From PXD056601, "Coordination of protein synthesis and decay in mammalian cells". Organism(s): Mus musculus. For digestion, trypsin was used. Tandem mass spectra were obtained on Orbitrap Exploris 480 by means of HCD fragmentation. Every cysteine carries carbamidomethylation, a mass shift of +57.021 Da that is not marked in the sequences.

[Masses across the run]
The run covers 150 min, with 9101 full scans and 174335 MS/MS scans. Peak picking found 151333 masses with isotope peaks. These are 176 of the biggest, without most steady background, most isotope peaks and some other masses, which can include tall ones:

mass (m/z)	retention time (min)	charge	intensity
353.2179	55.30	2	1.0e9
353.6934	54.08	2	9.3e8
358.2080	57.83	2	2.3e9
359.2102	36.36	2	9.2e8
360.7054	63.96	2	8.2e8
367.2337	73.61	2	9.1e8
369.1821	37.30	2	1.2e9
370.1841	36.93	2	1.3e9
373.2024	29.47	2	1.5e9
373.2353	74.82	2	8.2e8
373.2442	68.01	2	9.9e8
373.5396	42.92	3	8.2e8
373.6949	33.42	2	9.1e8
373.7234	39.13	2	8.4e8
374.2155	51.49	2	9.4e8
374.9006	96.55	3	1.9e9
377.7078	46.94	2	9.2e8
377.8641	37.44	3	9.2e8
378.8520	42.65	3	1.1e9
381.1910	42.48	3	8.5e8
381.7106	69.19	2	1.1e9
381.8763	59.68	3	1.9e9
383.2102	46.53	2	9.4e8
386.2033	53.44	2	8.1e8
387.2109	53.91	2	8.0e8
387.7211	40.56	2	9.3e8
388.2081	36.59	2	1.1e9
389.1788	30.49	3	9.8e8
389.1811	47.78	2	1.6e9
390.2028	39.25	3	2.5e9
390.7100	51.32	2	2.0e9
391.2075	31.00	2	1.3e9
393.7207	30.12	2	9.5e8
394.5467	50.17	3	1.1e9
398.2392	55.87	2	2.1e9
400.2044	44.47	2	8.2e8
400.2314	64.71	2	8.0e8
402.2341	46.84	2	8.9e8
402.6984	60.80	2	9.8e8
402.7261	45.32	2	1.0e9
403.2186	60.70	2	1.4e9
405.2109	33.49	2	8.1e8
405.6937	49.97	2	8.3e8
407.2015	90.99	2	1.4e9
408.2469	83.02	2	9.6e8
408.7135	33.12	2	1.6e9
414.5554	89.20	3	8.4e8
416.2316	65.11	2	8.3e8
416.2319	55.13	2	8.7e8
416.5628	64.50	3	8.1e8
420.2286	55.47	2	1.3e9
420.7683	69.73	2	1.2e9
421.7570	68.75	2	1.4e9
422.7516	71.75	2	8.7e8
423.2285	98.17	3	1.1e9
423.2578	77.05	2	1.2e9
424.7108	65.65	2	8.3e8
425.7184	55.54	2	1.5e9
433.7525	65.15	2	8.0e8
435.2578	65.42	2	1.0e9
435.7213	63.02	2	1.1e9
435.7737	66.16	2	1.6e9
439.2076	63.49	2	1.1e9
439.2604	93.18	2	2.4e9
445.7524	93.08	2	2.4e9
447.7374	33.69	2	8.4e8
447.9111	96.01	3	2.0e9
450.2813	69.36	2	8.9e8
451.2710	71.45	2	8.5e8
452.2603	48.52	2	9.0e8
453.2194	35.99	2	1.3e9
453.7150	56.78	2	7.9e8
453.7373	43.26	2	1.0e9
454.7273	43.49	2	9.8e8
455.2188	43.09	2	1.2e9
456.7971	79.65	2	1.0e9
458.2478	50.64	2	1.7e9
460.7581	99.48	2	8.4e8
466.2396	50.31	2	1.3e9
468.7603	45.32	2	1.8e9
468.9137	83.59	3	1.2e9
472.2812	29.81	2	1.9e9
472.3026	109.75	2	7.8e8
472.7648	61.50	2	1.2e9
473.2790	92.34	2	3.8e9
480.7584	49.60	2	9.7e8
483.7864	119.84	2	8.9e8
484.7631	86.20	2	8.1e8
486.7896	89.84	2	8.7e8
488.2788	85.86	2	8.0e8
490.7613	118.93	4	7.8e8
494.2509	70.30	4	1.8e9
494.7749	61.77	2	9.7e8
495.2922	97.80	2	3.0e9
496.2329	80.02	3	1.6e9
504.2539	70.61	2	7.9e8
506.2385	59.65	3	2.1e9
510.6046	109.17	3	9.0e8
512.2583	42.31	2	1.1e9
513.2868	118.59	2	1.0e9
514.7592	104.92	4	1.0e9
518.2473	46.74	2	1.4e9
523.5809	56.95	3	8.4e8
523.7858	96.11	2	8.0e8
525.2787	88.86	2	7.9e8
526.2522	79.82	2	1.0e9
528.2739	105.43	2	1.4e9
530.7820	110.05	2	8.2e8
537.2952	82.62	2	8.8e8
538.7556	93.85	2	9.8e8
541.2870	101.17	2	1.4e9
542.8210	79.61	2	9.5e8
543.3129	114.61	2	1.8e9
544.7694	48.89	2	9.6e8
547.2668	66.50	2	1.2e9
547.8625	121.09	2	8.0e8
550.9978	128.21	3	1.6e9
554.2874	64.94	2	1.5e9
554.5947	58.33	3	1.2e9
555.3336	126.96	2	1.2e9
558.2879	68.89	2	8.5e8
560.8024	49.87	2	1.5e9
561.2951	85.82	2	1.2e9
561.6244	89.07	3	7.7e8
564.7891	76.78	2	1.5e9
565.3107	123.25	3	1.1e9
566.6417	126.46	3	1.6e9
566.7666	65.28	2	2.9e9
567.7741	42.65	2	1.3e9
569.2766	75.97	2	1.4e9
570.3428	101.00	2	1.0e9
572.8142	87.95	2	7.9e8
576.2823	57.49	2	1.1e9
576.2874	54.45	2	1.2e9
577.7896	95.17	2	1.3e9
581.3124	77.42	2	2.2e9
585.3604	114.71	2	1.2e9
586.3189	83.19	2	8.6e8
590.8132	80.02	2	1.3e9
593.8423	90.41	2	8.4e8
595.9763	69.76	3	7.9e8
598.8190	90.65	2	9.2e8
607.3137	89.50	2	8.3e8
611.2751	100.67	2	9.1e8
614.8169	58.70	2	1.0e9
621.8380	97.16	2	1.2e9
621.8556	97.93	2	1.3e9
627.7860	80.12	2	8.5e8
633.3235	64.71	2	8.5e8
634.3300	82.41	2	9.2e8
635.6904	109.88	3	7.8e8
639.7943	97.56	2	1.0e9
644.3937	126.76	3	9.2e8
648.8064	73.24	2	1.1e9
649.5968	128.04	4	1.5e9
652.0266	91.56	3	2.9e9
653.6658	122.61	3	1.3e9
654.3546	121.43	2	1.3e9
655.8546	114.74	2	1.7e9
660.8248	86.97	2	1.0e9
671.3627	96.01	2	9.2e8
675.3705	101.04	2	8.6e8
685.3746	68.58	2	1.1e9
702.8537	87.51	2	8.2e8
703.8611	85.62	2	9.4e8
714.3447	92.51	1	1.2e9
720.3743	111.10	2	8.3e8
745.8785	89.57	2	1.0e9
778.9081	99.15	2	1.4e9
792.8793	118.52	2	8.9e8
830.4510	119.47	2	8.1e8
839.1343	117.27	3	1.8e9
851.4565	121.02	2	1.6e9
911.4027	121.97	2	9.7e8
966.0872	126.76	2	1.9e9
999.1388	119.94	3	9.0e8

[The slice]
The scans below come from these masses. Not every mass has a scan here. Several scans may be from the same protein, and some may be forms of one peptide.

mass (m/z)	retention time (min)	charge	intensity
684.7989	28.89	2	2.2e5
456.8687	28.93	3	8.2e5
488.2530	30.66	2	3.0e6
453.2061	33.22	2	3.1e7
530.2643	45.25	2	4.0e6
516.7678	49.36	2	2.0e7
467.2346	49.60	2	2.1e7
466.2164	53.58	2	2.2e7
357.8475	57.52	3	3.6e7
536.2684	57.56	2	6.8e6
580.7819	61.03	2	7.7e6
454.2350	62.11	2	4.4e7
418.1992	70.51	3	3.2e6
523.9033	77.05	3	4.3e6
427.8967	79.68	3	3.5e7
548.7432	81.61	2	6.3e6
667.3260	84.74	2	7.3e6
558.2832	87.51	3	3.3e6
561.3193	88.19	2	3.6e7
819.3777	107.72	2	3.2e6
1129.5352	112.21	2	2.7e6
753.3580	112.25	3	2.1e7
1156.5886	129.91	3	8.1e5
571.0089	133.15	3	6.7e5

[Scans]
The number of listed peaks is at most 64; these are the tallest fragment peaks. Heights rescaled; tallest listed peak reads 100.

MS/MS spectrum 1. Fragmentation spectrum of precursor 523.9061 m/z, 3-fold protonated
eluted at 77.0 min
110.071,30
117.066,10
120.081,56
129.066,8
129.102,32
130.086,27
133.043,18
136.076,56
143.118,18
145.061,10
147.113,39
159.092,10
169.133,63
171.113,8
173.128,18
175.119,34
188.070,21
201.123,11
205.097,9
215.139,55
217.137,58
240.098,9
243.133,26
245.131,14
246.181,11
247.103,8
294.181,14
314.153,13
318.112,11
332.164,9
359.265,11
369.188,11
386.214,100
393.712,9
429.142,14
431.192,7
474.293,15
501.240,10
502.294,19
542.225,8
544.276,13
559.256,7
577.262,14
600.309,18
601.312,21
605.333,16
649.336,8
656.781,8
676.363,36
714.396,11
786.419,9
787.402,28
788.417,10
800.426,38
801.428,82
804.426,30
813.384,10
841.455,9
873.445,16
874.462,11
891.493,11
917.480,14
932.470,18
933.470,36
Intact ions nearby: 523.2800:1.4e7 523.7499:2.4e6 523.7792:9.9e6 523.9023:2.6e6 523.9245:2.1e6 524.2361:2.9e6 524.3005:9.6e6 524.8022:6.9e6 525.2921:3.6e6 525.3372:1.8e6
Proposed sequence: SGLCNEDHLSYFK (0.80); else anything else (0.20)
Labelled peaks: immonium F at 120.08 | immonium Y at 136.08 | y1 at 147.11 | y1-H2O at 129.10 | immonium H at 110.07 | y1-NH3 at 130.09 | immonium C(cam) at 133.04 | y2 at 294.18 | y4 at 544.28 | a2 at 117.07 | b2 at 145.06 | y10^2+ at 656.78

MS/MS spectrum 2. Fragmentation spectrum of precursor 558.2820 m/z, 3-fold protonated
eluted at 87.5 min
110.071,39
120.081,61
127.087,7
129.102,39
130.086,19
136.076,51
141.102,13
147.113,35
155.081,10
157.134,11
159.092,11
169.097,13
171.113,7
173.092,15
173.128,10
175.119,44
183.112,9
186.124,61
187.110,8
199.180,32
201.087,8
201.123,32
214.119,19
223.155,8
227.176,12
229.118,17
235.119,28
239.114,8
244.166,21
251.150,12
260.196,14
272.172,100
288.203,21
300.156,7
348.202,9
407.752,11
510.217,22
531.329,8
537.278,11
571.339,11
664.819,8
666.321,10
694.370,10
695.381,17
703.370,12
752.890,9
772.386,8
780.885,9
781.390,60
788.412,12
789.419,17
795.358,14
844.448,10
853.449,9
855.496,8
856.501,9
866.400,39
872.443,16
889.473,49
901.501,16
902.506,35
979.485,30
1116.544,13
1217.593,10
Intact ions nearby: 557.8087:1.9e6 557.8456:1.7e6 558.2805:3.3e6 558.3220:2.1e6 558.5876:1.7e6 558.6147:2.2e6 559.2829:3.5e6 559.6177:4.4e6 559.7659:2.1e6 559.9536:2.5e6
Proposed sequence: IDVQTHLAEEFNTR (0.99)
Labelled peaks: immonium F at 120.08 | y1 at 175.12 | immonium H at 110.07 | y7 at 866.40 | a2 at 201.12 | y8 at 979.49 | b2 at 229.12 | b7-H2O at 789.42 | y6 at 795.36 | y9 at 1116.54 | y4 at 537.28 | y5 at 666.32 | y10 at 1217.59 | y11-NH3^2+ at 664.82

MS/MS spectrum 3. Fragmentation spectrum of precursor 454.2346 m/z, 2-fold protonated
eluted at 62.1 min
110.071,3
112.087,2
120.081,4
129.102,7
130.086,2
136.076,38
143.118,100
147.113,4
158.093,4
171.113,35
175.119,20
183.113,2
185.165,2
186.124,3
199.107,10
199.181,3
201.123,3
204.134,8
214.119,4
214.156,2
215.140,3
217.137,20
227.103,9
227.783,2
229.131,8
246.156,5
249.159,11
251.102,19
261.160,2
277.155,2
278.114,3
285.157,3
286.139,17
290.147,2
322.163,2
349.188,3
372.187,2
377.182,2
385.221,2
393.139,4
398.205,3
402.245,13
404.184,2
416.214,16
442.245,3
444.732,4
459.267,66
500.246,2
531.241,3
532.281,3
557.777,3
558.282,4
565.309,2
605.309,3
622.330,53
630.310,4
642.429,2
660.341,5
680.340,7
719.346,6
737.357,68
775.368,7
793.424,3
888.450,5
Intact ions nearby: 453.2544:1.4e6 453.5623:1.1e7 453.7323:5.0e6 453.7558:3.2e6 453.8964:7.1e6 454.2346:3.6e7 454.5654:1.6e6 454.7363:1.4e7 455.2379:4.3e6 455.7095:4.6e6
Proposed sequence: GLDYGGVAR (0.99)
Labelled peaks: a2 at 143.12 | y7 at 737.36 | y5 at 459.27 | y6 at 622.33 | immonium Y at 136.08 | b2 at 171.11 | y1 at 175.12 | b3 at 286.14 | y4 at 402.25 | y2-NH3 at 229.13 | y7-H2O at 719.35 | y2 at 246.16 | int(DYGG) at 393.14 | y1-NH3 at 158.09 | int(GGV) at 214.12 | int(GGVA) at 285.16 | int(YGG) at 278.11 | y6-NH3 at 605.31 | y5-NH3 at 442.25 | y4-NH3 at 385.22 | int(YGGV) at 377.18 | immonium R-NH3 at 112.09

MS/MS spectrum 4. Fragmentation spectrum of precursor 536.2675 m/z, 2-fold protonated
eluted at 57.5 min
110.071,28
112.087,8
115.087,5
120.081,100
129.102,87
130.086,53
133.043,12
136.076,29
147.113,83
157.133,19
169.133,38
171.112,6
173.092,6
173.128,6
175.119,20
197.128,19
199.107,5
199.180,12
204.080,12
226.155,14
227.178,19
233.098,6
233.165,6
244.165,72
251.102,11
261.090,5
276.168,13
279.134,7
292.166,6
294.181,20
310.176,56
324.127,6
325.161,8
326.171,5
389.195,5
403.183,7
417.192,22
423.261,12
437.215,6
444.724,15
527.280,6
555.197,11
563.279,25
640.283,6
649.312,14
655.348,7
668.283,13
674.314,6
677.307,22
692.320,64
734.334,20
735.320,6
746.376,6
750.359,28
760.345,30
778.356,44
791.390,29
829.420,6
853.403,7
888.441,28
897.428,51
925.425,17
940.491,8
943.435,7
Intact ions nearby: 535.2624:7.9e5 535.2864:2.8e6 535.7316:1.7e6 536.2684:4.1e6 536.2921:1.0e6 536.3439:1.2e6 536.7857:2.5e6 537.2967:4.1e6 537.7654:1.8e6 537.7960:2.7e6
Proposed sequence: MERPYTFK (0.99)
Labelled peaks: immonium F at 120.08 | y1-H2O at 129.10 | y1 at 147.11 | y1-NH3 at 130.09 | a7 at 897.43 | b6 at 778.36 | b6-H2O at 760.35 | immonium Y at 136.08 | a6 at 750.36 | b5 at 677.31 | b3 at 417.19 | y2 at 294.18 | b7 at 925.43 | a5 at 649.31 | y7 at 940.49 | immonium R-NH3 at 112.09 | y5 at 655.35 | a2 at 233.10 | a3 at 389.20 | b2 at 261.09

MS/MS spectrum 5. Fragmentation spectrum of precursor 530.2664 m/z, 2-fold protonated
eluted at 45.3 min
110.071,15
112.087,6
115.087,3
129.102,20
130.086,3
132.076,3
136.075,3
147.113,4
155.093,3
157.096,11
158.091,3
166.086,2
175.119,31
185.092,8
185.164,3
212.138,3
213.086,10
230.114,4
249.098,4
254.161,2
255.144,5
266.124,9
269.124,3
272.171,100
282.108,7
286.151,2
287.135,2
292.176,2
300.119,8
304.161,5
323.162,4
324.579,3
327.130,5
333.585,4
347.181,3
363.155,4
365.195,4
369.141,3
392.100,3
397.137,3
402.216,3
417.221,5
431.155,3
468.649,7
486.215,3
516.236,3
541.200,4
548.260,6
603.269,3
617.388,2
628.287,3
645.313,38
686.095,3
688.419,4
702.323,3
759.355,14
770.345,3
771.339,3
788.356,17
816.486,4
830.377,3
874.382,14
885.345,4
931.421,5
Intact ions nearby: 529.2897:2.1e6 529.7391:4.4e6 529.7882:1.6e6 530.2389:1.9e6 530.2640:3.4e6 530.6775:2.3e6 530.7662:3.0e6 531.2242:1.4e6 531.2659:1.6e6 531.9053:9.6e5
Proposed sequence: KTQWEDPR (0.99)
Labelled peaks: y2 at 272.17 | y1 at 175.12 | b6 at 788.36 | immonium R-NH3 at 112.09 | y7 at 931.42 | y2-NH3 at 255.14 | y6 at 830.38 | y5 at 702.32 | y4 at 516.24 | b6-H2O at 770.35 | y1-NH3 at 158.09 | b2-H2O at 212.14 | int(WED) at 431.16 | y2-H2O at 254.16
Apparently also in the isolation window: SPDNPMNQR (2+), giving b2 at 185.09 | b3 at 300.12 | y3 at 417.22 | y4 at 548.26 | y5 at 645.31 | y6 at 759.36 | y7 at 874.38

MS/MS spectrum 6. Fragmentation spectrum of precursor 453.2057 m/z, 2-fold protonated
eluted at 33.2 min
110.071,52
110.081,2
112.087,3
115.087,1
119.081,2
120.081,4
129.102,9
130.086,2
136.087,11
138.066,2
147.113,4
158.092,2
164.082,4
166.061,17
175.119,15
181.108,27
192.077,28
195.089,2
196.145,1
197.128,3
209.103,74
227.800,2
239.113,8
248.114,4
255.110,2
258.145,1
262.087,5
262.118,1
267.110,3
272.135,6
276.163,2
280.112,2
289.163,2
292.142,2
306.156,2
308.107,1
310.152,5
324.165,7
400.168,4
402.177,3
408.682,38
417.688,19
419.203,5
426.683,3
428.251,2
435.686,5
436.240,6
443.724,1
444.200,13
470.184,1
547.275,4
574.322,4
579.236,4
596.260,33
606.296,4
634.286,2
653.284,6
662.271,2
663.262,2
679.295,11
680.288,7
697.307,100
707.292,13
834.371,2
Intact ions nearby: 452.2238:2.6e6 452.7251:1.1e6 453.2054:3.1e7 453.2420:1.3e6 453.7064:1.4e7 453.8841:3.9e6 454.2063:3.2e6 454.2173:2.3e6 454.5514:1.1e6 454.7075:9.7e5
Proposed sequence: AHTCFNR (0.99)
Labelled peaks: y5 at 697.31 | b2 at 209.10 | immonium H at 110.07 | y6-H2O^2+ at 408.68 | y4 at 596.26 | a2 at 181.11 | y6^2+ at 417.69 | y1 at 175.12 | precursor-H2O^2+ at 444.20 | y5-H2O at 679.30 | int(HT) at 239.11 | y5-NH3 at 680.29 | y2-NH3 at 272.14 | y3-NH3 at 419.20 | int(TC) at 262.09 | b3 at 310.15 | y4-NH3 at 579.24 | immonium F at 120.08 | immonium R-NH3 at 112.09 | y6 at 834.37 | y1-NH3 at 158.09 | y2 at 289.16 | b3-H2O at 292.14 | int(CF-CO) at 280.11 | int(CF) at 308.11 | int(FN) at 262.12 | b4 at 470.18

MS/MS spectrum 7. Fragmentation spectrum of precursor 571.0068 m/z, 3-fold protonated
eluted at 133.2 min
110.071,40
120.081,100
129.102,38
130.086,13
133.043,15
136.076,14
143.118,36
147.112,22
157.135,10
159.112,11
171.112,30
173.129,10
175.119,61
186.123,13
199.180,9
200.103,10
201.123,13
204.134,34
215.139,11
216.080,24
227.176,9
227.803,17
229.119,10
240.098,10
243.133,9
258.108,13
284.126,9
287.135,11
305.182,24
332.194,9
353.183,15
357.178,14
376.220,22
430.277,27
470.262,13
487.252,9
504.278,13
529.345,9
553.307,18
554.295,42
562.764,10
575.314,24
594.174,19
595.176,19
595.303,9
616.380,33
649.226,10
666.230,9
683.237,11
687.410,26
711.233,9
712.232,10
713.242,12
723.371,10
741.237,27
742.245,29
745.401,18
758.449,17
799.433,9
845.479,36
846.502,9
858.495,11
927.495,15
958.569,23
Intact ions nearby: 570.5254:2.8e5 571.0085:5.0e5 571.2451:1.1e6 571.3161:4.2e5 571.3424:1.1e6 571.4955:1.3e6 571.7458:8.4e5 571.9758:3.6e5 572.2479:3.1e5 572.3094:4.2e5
Proposed sequence: AVLAGDLILSAASVALAR (0.99)
Labelled peaks: y1 at 175.12 | y9 at 845.48 | a2 at 143.12 | y6 at 616.38 | b2 at 171.11 | y4 at 430.28 | y7 at 687.41 | y10 at 958.57 | y8 at 758.45 | int(LAGD) at 357.18 | y5 at 529.35

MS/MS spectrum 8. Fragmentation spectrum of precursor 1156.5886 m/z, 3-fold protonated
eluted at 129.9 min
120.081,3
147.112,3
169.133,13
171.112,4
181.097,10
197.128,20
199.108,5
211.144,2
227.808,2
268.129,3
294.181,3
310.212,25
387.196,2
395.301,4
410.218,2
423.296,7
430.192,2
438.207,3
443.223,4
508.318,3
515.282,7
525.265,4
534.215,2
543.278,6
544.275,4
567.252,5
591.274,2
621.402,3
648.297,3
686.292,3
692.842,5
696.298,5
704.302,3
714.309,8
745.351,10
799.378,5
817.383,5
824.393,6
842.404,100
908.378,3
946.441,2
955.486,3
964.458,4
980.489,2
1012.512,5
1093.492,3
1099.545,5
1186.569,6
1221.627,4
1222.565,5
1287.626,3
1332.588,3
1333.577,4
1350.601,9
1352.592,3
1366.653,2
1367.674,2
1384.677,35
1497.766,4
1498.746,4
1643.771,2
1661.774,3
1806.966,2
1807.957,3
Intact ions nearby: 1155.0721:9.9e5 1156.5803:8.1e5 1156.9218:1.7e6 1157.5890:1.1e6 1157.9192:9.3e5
Proposed sequence: GGSLQTCIFEEQPTLPVLLPTSSGLPPGWEEK (0.99)
Labelled peaks: y7 at 842.40 | y13 at 1384.68 | int(LPV) at 310.21 | int(PV) at 197.13 | int(PV-CO) at 169.13 | y6 at 745.35 | int(PT-H2O) at 181.10 | b12 at 1350.60 | int(LPVL) at 423.30 | y7-H2O at 824.39 | int(PTSSGL) at 543.28 | y11 at 1186.57 | int(PT) at 199.11 | b8-H2O at 799.38 | y10 at 1099.55 | int(PPGWE) at 567.25 | b8 at 817.38 | y9 at 1012.51 | int(PPGWEE) at 696.30 | y13^2+ at 692.84 | y14 at 1497.77 | b9 at 964.46 | int(GL) at 171.11 | b5 at 443.22 | b6 at 544.28 | b12-NH3 at 1333.58 | b10 at 1093.49 | b15 at 1661.77 | b12-H2O at 1332.59 | y8 at 955.49 | y12 at 1287.63 | y5 at 648.30 | immonium F at 120.08 | b7 at 704.30 | y17 isotope at 1807.96 | b7-H2O at 686.29 | y1 at 147.11 | y13-H2O at 1366.65 | int(PTSSG) at 430.19 | b15-H2O at 1643.77 | y17 at 1806.97 | int(FEEQ) at 534.22 | b9-H2O at 946.44 | y4 at 591.27 | int(LP) at 211.14

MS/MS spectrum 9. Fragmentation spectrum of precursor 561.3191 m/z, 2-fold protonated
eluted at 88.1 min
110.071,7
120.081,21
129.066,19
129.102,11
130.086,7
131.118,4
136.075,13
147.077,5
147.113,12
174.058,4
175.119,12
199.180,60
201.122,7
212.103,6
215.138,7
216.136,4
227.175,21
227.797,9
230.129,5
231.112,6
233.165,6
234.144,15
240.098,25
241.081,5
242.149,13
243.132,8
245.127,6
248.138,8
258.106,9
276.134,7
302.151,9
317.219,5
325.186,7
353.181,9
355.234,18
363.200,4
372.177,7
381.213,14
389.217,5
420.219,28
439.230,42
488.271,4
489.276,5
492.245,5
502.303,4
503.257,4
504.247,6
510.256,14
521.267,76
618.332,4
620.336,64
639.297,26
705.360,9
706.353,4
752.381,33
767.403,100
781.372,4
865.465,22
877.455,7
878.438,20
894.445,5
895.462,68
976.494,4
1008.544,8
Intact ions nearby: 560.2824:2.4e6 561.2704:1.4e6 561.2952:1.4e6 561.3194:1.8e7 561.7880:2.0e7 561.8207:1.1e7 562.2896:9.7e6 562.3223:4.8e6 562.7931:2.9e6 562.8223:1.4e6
Proposed sequence: LLQFVTGTSR (0.85); else LLQFVTGSTR (0.10)
Labelled peaks for the first candidate: y7 at 767.40 | y5 at 521.27 | y8 at 895.46 | y6 at 620.34 | a2 at 199.18 | y8-H2O^2+ at 439.23 | y4 at 420.22 | immonium F at 120.08 | b2 at 227.18 | y8-NH3 at 878.44 | b3 at 355.23 | int(LQ) at 242.15 | y1 at 175.12 | int(QF-CO) at 248.14 | y9 at 1008.54 | int(QF) at 276.13 | int(VT) at 201.12 | y8-H2O at 877.46 | y2-NH3 at 245.13 | int(LQF) at 389.22 | y3 at 363.20 | b4 at 502.30 | y5-H2O at 503.26

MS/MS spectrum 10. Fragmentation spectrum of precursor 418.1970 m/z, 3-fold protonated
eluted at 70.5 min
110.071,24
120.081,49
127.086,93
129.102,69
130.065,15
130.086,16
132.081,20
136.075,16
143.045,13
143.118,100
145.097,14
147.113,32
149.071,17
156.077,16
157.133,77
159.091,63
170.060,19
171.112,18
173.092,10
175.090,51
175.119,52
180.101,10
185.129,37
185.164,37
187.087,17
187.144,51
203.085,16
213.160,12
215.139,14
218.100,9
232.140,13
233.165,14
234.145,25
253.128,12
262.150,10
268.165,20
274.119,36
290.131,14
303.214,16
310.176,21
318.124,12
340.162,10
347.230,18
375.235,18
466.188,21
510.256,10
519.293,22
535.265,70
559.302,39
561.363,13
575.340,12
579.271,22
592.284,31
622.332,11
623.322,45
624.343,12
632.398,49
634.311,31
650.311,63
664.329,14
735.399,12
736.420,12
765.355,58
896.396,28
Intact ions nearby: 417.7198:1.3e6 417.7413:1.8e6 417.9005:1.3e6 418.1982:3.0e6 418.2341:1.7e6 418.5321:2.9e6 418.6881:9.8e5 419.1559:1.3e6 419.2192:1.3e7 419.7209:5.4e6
Proposed sequence: AVWMMDSEKR (0.99)
Labelled peaks: a2 at 143.12 | immonium W at 159.09 | y6 at 765.36 | y1 at 175.12 | y5 at 634.31 | y7 at 896.40 | y4 at 519.29 | b2 at 171.11 | y2 at 303.21

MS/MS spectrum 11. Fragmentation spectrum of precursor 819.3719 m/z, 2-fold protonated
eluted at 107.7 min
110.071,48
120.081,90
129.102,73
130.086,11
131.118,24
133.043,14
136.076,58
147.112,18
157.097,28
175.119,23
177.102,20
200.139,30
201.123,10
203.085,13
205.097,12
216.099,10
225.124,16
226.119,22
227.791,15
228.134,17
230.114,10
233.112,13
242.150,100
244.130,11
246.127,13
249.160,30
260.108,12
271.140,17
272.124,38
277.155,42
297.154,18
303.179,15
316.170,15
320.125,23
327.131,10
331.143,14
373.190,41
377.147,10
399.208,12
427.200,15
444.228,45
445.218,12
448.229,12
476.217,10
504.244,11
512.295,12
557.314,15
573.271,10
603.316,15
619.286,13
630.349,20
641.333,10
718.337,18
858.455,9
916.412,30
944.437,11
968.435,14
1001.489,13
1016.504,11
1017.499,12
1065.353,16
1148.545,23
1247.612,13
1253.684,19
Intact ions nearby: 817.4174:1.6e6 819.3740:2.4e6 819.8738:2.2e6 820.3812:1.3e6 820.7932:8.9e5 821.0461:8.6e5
Proposed sequence: LQMAIENTQGFDGVD (0.90)
Labelled peaks: b2 at 242.15 | immonium F at 120.08 | b4 at 444.23 | b3 at 373.19 | y3-H2O at 272.12 | int(GFD) at 320.13 | b2-NH3 at 225.12 | b5 at 557.31 | int(MAI) at 316.17 | b4-NH3 at 427.20 | int(QMA) at 331.14 | y2 at 233.11 | int(GFDG) at 377.15

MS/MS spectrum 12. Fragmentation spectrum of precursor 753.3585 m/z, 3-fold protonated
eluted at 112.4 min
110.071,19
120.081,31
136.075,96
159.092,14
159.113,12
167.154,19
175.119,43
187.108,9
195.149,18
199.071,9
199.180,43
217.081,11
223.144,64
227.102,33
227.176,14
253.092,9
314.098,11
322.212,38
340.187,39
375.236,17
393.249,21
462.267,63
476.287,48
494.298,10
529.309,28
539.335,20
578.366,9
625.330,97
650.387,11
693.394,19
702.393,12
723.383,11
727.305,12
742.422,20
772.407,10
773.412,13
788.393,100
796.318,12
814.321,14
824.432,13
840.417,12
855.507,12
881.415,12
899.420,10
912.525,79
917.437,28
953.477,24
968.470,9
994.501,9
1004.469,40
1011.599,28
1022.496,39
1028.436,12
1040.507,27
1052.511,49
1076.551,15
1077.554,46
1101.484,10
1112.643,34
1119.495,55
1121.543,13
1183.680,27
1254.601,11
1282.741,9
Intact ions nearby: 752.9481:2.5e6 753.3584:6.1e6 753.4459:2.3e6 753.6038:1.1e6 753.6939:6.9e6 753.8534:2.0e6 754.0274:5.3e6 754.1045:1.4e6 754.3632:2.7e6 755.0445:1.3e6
Proposed sequence: LITLHDMESVDSEYYSSLR (0.99)
Labelled peaks: y6 at 788.39 | y5 at 625.33 | immonium Y at 136.08 | y4 at 462.27 | y9 at 1119.50 | y1 at 175.12 | a2 at 199.18 | y8 at 1004.47 | b9-H2O at 1022.50 | y7 at 917.44 | b9 at 1040.51 | b8 at 953.48 | immonium H at 110.07 | b6 at 693.39 | y3 at 375.24 | b2 at 227.18 | b7 at 824.43 | int(SV-CO) at 159.11 | int(ES) at 217.08 | b11 at 1254.60 | y9-H2O at 1101.48 | y7-H2O at 899.42 | int(SV) at 187.11 | int(ES-H2O) at 199.07 | int(HD) at 253.09 | b5 at 578.37

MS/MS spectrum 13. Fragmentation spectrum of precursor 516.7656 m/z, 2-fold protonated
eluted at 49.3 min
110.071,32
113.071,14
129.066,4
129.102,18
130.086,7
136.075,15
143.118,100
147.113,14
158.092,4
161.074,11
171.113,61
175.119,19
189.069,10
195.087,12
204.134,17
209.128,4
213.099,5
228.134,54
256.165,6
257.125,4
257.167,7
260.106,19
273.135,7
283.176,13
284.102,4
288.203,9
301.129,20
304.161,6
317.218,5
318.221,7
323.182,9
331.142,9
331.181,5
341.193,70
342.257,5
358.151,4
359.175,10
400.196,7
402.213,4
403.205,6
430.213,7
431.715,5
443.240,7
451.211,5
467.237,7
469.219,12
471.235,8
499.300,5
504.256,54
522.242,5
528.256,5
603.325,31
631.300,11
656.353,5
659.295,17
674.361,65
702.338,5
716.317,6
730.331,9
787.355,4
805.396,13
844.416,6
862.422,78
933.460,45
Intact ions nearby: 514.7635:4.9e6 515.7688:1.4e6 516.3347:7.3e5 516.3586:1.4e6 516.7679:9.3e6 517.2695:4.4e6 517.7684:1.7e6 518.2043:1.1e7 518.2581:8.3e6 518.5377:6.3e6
Proposed sequence: VAGMAVYHGK (0.99)
Labelled peaks: a2 at 143.12 | y8 at 862.42 | y3 at 341.19 | y6 at 674.36 | b2 at 171.11 | y4 at 504.26 | b3 at 228.13 | y9 at 933.46 | immonium H at 110.07 | y5 at 603.33 | int(YH) at 301.13 | int(AGM) at 260.11 | y1-H2O at 129.10 | y2 at 204.13 | immonium Y at 136.08 | y1 at 147.11 | y7 at 805.40 | int(HG) at 195.09 | int(GM-CO) at 161.07 | b4 at 359.18 | int(GM) at 189.07 | y3-H2O at 323.18 | int(AGMA) at 331.14 | int(AVYH) at 471.24 | int(VYH) at 400.20 | b5 at 430.21 | y1-NH3 at 130.09 | y9^2+ at 467.24 | int(YH-CO) at 273.14 | y7^2+ at 403.21 | a4 at 331.18 | y8^2+ at 431.72 | int(AG) at 129.07 | int(YHG) at 358.15 | a5 at 402.21

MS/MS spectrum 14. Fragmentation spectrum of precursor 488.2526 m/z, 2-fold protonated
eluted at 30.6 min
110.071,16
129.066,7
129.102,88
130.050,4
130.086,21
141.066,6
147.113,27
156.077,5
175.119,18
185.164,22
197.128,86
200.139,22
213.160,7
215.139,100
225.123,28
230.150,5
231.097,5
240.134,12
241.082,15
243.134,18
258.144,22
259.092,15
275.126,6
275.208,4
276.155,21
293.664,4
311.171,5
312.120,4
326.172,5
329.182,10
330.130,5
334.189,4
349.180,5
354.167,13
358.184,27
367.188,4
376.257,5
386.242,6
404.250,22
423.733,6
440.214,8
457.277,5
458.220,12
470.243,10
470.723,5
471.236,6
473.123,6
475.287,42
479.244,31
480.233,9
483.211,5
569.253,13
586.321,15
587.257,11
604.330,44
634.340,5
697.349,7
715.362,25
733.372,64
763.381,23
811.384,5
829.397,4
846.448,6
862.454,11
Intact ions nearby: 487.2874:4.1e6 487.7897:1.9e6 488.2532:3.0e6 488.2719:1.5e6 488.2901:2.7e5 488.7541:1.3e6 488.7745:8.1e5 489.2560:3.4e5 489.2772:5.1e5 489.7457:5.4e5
Proposed sequence: ELEEAKEK (0.99)
Labelled peaks: a2 at 215.14 | y1-H2O at 129.10 | y6 at 733.37 | y5 at 604.33 | y4 at 475.29 | precursor-H2O^2+ at 479.24 | b2-H2O at 225.12 | y1 at 147.11 | y6-H2O^2+ at 358.18 | y6-H2O at 715.36 | int(AK) at 200.14 | y2-H2O at 258.14 | y3 at 404.25 | y2 at 276.16 | y1-NH3 at 130.09 | b2 at 243.13 | y5-H2O at 586.32 | int(EE-H2O) at 241.08 | int(EE) at 259.09 | b3-H2O at 354.17 | int(EEAK) at 458.22 | int(EAK) at 329.18 | y7^2+ at 423.73 | y7 at 846.45 | y3-H2O at 386.24 | int(EEA) at 330.13 | b4-H2O at 483.21 | int(EAK-H2O) at 311.17 | y4-H2O at 457.28 | b7-H2O at 811.38 | int(EE-CO) at 231.10 | int(EEA-H2O) at 312.12 | b7 at 829.40 | y6^2+ at 367.19 | y5-H2O^2+ at 293.66

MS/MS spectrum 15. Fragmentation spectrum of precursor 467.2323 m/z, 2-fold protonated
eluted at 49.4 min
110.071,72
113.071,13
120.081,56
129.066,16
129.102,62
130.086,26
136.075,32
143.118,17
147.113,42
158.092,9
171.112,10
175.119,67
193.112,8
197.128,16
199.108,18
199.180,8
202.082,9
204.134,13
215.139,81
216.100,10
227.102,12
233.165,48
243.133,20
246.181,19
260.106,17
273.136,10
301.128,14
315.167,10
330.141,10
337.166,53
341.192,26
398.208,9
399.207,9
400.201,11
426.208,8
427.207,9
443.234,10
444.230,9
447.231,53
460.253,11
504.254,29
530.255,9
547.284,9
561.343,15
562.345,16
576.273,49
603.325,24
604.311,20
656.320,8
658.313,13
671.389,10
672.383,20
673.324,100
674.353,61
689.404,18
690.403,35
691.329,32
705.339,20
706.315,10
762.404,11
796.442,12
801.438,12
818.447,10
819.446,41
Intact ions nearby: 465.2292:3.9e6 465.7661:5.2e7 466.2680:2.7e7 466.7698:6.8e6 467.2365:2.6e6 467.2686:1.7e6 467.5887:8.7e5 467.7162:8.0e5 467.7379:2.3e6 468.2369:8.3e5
Against scan 13, the neutral mass is about 99.07 Da lighter. The peaks in common include scan 13's y1, y2, y3, y4 and y5. Shifted by that mass: that scan's b3 to 129.07 (b2 here), b4 to 260.11 (b3 here).
Proposed sequence: AGMAVYHGK (0.99)
Labelled peaks: immonium H at 110.07 | y1-H2O at 129.10 | y1 at 147.11 | immonium Y at 136.08 | y4 at 504.25 | y3 at 341.19 | y1-NH3 at 130.09 | y5 at 603.33 | b3 at 260.11 | b2 at 129.07 | y2 at 204.13 | int(VYH) at 400.20

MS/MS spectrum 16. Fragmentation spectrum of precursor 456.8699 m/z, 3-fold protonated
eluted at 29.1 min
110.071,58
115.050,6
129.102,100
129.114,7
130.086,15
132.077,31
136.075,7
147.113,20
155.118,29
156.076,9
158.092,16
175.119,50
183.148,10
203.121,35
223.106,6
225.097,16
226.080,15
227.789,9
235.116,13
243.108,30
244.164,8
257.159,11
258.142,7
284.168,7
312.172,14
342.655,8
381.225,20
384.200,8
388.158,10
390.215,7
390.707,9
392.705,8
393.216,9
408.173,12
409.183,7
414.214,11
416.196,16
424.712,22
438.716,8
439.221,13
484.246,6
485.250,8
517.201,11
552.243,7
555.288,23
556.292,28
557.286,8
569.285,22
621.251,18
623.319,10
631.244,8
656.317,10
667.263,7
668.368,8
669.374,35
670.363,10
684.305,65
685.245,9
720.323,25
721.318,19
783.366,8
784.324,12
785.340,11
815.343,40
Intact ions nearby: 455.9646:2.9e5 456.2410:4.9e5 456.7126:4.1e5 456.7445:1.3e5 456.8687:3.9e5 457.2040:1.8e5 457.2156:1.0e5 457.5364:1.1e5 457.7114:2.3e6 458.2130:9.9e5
Proposed sequence: HSYENDGGQPHK (0.99)
Labelled peaks: y1-H2O at 129.10 | immonium H at 110.07 | y1 at 147.11 | y3 at 381.23 | y7-NH3 at 721.32 | b2 at 225.10 | y1-NH3 at 130.09 | y6^2+ at 312.17 | b4 at 517.20 | y6 at 623.32 | b3 at 388.16 | b5 at 631.24 | y2 at 284.17 | immonium Y at 136.08

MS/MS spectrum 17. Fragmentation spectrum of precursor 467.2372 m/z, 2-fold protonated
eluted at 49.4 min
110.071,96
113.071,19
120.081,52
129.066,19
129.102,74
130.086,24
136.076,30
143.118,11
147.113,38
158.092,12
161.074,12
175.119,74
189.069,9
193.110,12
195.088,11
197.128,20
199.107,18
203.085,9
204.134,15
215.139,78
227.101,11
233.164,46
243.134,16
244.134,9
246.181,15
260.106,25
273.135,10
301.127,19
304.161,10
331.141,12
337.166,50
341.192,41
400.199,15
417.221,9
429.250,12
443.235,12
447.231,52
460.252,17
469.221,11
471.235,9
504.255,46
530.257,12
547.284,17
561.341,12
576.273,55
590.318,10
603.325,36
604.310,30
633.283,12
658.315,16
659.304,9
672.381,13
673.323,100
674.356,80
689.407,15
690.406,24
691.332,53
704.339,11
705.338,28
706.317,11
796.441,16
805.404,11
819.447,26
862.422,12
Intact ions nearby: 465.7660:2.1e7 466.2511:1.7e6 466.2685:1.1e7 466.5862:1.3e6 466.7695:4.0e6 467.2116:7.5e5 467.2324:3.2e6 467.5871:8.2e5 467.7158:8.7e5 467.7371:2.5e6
The same precursor as scan 15 and at about the same time. Shared peaks include that scan's b2, b3, y1, y2, y3, y4 and y5.
Proposed sequence: AGMAVYHGK (0.90)
Labelled peaks: immonium H at 110.07 | y6 at 674.36 | y1-H2O at 129.10 | y4 at 504.26 | y3 at 341.19 | y1 at 147.11 | y5 at 603.33 | immonium Y at 136.08 | b3 at 260.11 | y1-NH3 at 130.09 | b2 at 129.07 | y2 at 204.13 | int(VYH) at 400.20 | b4 at 331.14 | y8 at 862.42 | y7 at 805.40 | int(AVYH) at 471.24

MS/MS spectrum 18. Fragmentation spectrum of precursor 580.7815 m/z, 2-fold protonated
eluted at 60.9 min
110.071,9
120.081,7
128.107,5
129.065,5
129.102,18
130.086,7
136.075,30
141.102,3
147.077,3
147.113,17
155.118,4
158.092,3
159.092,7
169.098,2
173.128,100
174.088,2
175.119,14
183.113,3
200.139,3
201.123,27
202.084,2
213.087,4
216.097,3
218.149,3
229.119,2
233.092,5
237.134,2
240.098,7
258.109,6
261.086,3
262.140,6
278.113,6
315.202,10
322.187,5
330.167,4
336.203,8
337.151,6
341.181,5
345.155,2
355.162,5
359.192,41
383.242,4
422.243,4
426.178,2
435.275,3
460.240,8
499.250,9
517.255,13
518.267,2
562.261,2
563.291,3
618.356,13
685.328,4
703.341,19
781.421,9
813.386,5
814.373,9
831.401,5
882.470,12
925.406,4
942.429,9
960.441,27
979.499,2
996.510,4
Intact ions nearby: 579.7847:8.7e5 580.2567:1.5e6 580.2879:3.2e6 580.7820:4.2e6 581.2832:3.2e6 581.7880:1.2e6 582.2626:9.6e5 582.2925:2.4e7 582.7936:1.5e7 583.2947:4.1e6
Proposed sequence: TVEQWGTPDK (0.99)
Labelled peaks: a2 at 173.13 | y3 at 359.19 | b2 at 201.12 | y8 at 960.44 | y6 at 703.34 | y1-H2O at 129.10 | y1 at 147.11 | y8-H2O at 942.43 | y5-H2O at 499.25 | y7-NH3 at 814.37 | y4 at 460.24 | int(EQ-H2O) at 240.10 | y1-NH3 at 130.09 | immonium W at 159.09 | int(EQ) at 258.11 | y2 at 262.14 | y7 at 831.40 | y3-H2O at 341.18 | y7-H2O at 813.39 | y6-H2O at 685.33 | int(PD) at 213.09 | b3 at 330.17 | b2-H2O at 183.11 | int(VE) at 229.12 | int(WGT) at 345.16

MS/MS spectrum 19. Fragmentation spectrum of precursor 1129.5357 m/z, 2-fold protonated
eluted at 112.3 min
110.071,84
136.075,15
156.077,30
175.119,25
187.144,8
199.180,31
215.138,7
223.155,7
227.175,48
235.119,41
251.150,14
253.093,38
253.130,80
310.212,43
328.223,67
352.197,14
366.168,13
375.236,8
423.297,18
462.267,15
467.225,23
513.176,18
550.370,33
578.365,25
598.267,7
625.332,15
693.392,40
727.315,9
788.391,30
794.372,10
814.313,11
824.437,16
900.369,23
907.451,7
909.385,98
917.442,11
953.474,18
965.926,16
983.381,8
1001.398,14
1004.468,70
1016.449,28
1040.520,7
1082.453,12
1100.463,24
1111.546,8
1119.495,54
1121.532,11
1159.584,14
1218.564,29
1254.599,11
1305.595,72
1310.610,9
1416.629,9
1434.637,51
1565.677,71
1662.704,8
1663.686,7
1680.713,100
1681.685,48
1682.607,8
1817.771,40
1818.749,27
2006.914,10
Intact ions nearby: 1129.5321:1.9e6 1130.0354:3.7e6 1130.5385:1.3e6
Same neutral mass as scan 12, at another charge and at about the same time. Recurring here: that scan's y1, y3, y4, y5, y6, y7, y8 and y9.
Proposed sequence: LITLHDMESVDSEYYSSLR (0.99)
Labelled peaks: y14 at 1680.71 | y15^2+ at 909.39 | immonium H at 110.07 | y11 at 1305.60 | y13 at 1565.68 | y8 at 1004.47 | b3 at 328.22 | y9 at 1119.50 | y12 at 1434.64 | b2 at 227.18 | b3-H2O at 310.21 | y15 at 1817.77 | b6 at 693.39 | int(HD) at 253.09 | a5 at 550.37 | a2 at 199.18 | y6 at 788.39 | y10 at 1218.56 | y17^2+ at 1016.45 | b5 at 578.37 | y1 at 175.12 | int(TLHD) at 467.23 | b8 at 953.47 | b4-H2O at 423.30 | int(HDME) at 513.18 | y16^2+ at 965.93 | b7 at 824.44 | immonium Y at 136.08 | y4 at 462.27 | y5 at 625.33 | int(LH) at 251.15 | int(TLH) at 352.20 | y7 at 917.44 | b11 at 1254.60 | y12-H2O at 1416.63 | y3 at 375.24 | y14-H2O at 1662.70 | int(IT-CO) at 187.14 | y14-NH3 at 1663.69 | int(LH-CO) at 223.16 | int(IT) at 215.14

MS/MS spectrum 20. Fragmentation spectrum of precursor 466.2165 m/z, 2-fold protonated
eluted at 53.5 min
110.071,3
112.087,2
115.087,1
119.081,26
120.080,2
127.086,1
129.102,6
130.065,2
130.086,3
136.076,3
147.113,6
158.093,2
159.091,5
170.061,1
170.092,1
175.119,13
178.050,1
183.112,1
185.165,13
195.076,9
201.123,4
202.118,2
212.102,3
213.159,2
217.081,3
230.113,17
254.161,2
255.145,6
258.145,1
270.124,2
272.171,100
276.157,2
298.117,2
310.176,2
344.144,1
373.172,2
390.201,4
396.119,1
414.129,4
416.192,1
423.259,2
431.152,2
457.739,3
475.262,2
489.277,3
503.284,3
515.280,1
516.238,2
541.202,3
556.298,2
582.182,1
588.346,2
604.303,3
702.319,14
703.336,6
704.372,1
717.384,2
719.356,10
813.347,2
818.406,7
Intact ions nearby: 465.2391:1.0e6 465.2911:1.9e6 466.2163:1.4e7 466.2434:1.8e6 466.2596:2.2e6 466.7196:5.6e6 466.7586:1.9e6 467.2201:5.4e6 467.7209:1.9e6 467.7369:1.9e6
Compared with scan 5, this peptide measures about 128.10 Da lighter. The peaks in common include that scan's y1, y2, y4 and y5.
Proposed sequence: TQWEDPR (0.95)
Labelled peaks: y2 at 272.17 | b2 at 230.11 | y5 at 702.32 | y1 at 175.12 | y2-NH3 at 255.15 | immonium W at 159.09 | b2-H2O at 212.10 | y4 at 516.24 | a2 at 202.12 | y1-NH3 at 158.09 | y2-H2O at 254.16 | immonium R-NH3 at 112.09 | y6-NH3 at 813.35 | b3 at 416.19

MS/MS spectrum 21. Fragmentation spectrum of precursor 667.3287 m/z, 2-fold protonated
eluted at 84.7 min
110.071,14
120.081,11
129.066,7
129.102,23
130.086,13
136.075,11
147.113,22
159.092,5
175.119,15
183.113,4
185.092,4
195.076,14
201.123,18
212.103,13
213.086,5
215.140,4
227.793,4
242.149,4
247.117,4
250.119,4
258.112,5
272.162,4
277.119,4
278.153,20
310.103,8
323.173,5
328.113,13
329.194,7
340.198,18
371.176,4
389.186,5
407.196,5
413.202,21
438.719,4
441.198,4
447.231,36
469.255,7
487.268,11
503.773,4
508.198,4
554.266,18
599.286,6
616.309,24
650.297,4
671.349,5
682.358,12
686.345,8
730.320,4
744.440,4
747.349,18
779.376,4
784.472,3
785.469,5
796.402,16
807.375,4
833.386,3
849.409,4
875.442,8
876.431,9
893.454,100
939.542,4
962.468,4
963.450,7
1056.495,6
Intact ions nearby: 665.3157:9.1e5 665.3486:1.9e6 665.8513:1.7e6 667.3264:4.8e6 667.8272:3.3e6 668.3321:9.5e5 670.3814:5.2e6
Proposed sequence: (-17.03)-QTDIPNKFEMK (0.99)
Labelled peaks: y7 at 893.45 | y7^2+ at 447.23 | int(PNKFE) at 616.31 | y1-H2O at 129.10 | y1 at 147.11 | a4 at 413.20 | y2 at 278.15 | int(PNK) at 340.20 | int(PNKFEM) at 747.35 | y4 at 554.27 | y6 at 796.40 | b2-H2O at 195.08 | y1-NH3 at 130.09 | int(PN) at 212.10 | b3 at 328.11 | y5 at 682.36 | immonium F at 120.08 | int(PNKF) at 487.27 | y7-NH3 at 876.43 | y7-H2O at 875.44 | b3-H2O at 310.10 | b9 at 1056.50 | y3-H2O at 389.19 | y3 at 407.20 | b2 at 213.09 | y8^2+ at 503.77 | y7-NH3^2+ at 438.72 | a2 at 185.09 | b4 at 441.20 | y6-NH3 at 779.38 | int(FE) at 277.12

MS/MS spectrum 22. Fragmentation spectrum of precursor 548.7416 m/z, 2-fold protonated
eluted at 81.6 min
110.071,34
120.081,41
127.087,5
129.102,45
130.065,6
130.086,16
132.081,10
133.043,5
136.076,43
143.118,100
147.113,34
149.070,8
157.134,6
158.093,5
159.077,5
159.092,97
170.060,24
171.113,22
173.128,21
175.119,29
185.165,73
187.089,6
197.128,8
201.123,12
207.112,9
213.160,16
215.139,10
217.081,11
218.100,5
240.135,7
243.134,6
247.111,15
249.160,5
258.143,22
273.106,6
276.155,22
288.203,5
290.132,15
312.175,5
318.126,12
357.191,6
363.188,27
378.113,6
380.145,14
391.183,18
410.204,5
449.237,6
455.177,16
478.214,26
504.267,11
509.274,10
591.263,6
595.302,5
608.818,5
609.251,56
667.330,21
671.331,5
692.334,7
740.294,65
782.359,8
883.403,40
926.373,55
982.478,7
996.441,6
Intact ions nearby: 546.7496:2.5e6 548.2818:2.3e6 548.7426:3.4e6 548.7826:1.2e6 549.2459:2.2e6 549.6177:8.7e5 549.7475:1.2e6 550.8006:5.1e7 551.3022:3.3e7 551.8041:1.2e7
Compared with scan 10, the neutral mass is about 156.10 Da lighter. Recurring here: scan 10's b2. Moved by the same mass: scan 10's y2 to 147.11 (y1 here), y4 to 363.19 (y3 here), y5 to 478.21 (y4 here), y6 to 609.25 (y5 here), y7 to 740.29 (y6 here).
Proposed sequence: AVWMMDSEK (0.99)
Labelled peaks: a2 at 143.12 | immonium W at 159.09 | y6 at 740.29 | y5 at 609.25 | y7 at 926.37 | y1-H2O at 129.10 | y1 at 147.11 | y3 at 363.19 | y4 at 478.21 | b2 at 171.11 | y2 at 276.16 | y2-H2O at 258.14 | y7-NH3^2+ at 455.18 | y1-NH3 at 130.09 | int(WM-CO) at 290.13 | int(WM) at 318.13 | int(SE) at 217.08 | b3 at 357.19 | int(MMD) at 378.11
Apparently also in the isolation window: LVTDYLDEK (2+), giving b2 at 213.16 | y3 at 391.18 | y4 at 504.27 | y5 at 667.33 | y6 at 782.36 | y7 at 883.40 | y8 at 982.48

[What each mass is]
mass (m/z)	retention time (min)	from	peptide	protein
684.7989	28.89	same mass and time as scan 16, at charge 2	HSYENDGGQPHK	Ncbp1
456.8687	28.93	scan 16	HSYENDGGQPHK	Ncbp1
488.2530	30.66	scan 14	ELEEAKEK	Ncbp1
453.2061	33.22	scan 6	AHTCFNR	Nedd4 (or a close relative)
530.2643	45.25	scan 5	KTQWEDPR	Nedd4
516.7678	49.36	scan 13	VAGMAVYHGK	Nedd4
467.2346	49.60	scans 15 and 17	AGMAVYHGK	Nedd4
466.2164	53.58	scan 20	TQWEDPR	Nedd4 (or a close relative)
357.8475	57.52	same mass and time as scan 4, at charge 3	MERPYTFK	Nedd4 (or a close relative)
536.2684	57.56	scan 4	MERPYTFK	Nedd4 (or a close relative)
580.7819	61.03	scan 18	TVEQWGTPDK	Nedd4
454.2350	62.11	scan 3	GLDYGGVAR	Nedd4 (or a close relative)
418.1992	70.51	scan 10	AVWMMDSEKR	Nedd4
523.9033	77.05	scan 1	SGLCNEDHLSYFK (uncertain)	Nedd4, if the peptide is right
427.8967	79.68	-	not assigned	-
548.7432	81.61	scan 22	AVWMMDSEK	Nedd4
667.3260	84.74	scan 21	(-17.03)-QTDIPNKFEMK	Nedd4
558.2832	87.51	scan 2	IDVQTHLAEEFNTR	Nedd4
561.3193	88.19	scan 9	LLQFVTGTSR	Nedd4 (or a close relative)
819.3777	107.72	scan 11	LQMAIENTQGFDGVD	Nedd4
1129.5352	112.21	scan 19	LITLHDMESVDSEYYSSLR	Nedd4
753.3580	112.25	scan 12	LITLHDMESVDSEYYSSLR	Nedd4
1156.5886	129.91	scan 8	GGSLQTCIFEEQPTLPVLLPTSSGLPPGWEEK	Nedd4
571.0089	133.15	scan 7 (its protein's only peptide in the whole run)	AVLAGDLILSAASVALAR	Pdss1 (rests on one peptide)

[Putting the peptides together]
- Scans 2, 3, 4, 5, 6, 8, 9, 10, 11, 12, 13, 15, 17, 18, 19, 20, 21 and 22: 16 peptides of E3 ubiquitin-protein ligase NEDD4 (Nedd4, P46935). These scans cover residues 179-186, 348-361, 383-414, 485-492, 523-533, 569-577, 628-637, 655-673, 798-807, 810-819, 838-847, 851-857 and 873-887 of its 887 residues. 5 of the peptides could also come from a close relative. Scan 1 may belong here too.
- Scans 14 and 16: 2 peptides of Nuclear cap-binding protein subunit 1 (Ncbp1, Q3UYV9). These scans cover residues 6-17 and 658-665 of its 790 residues.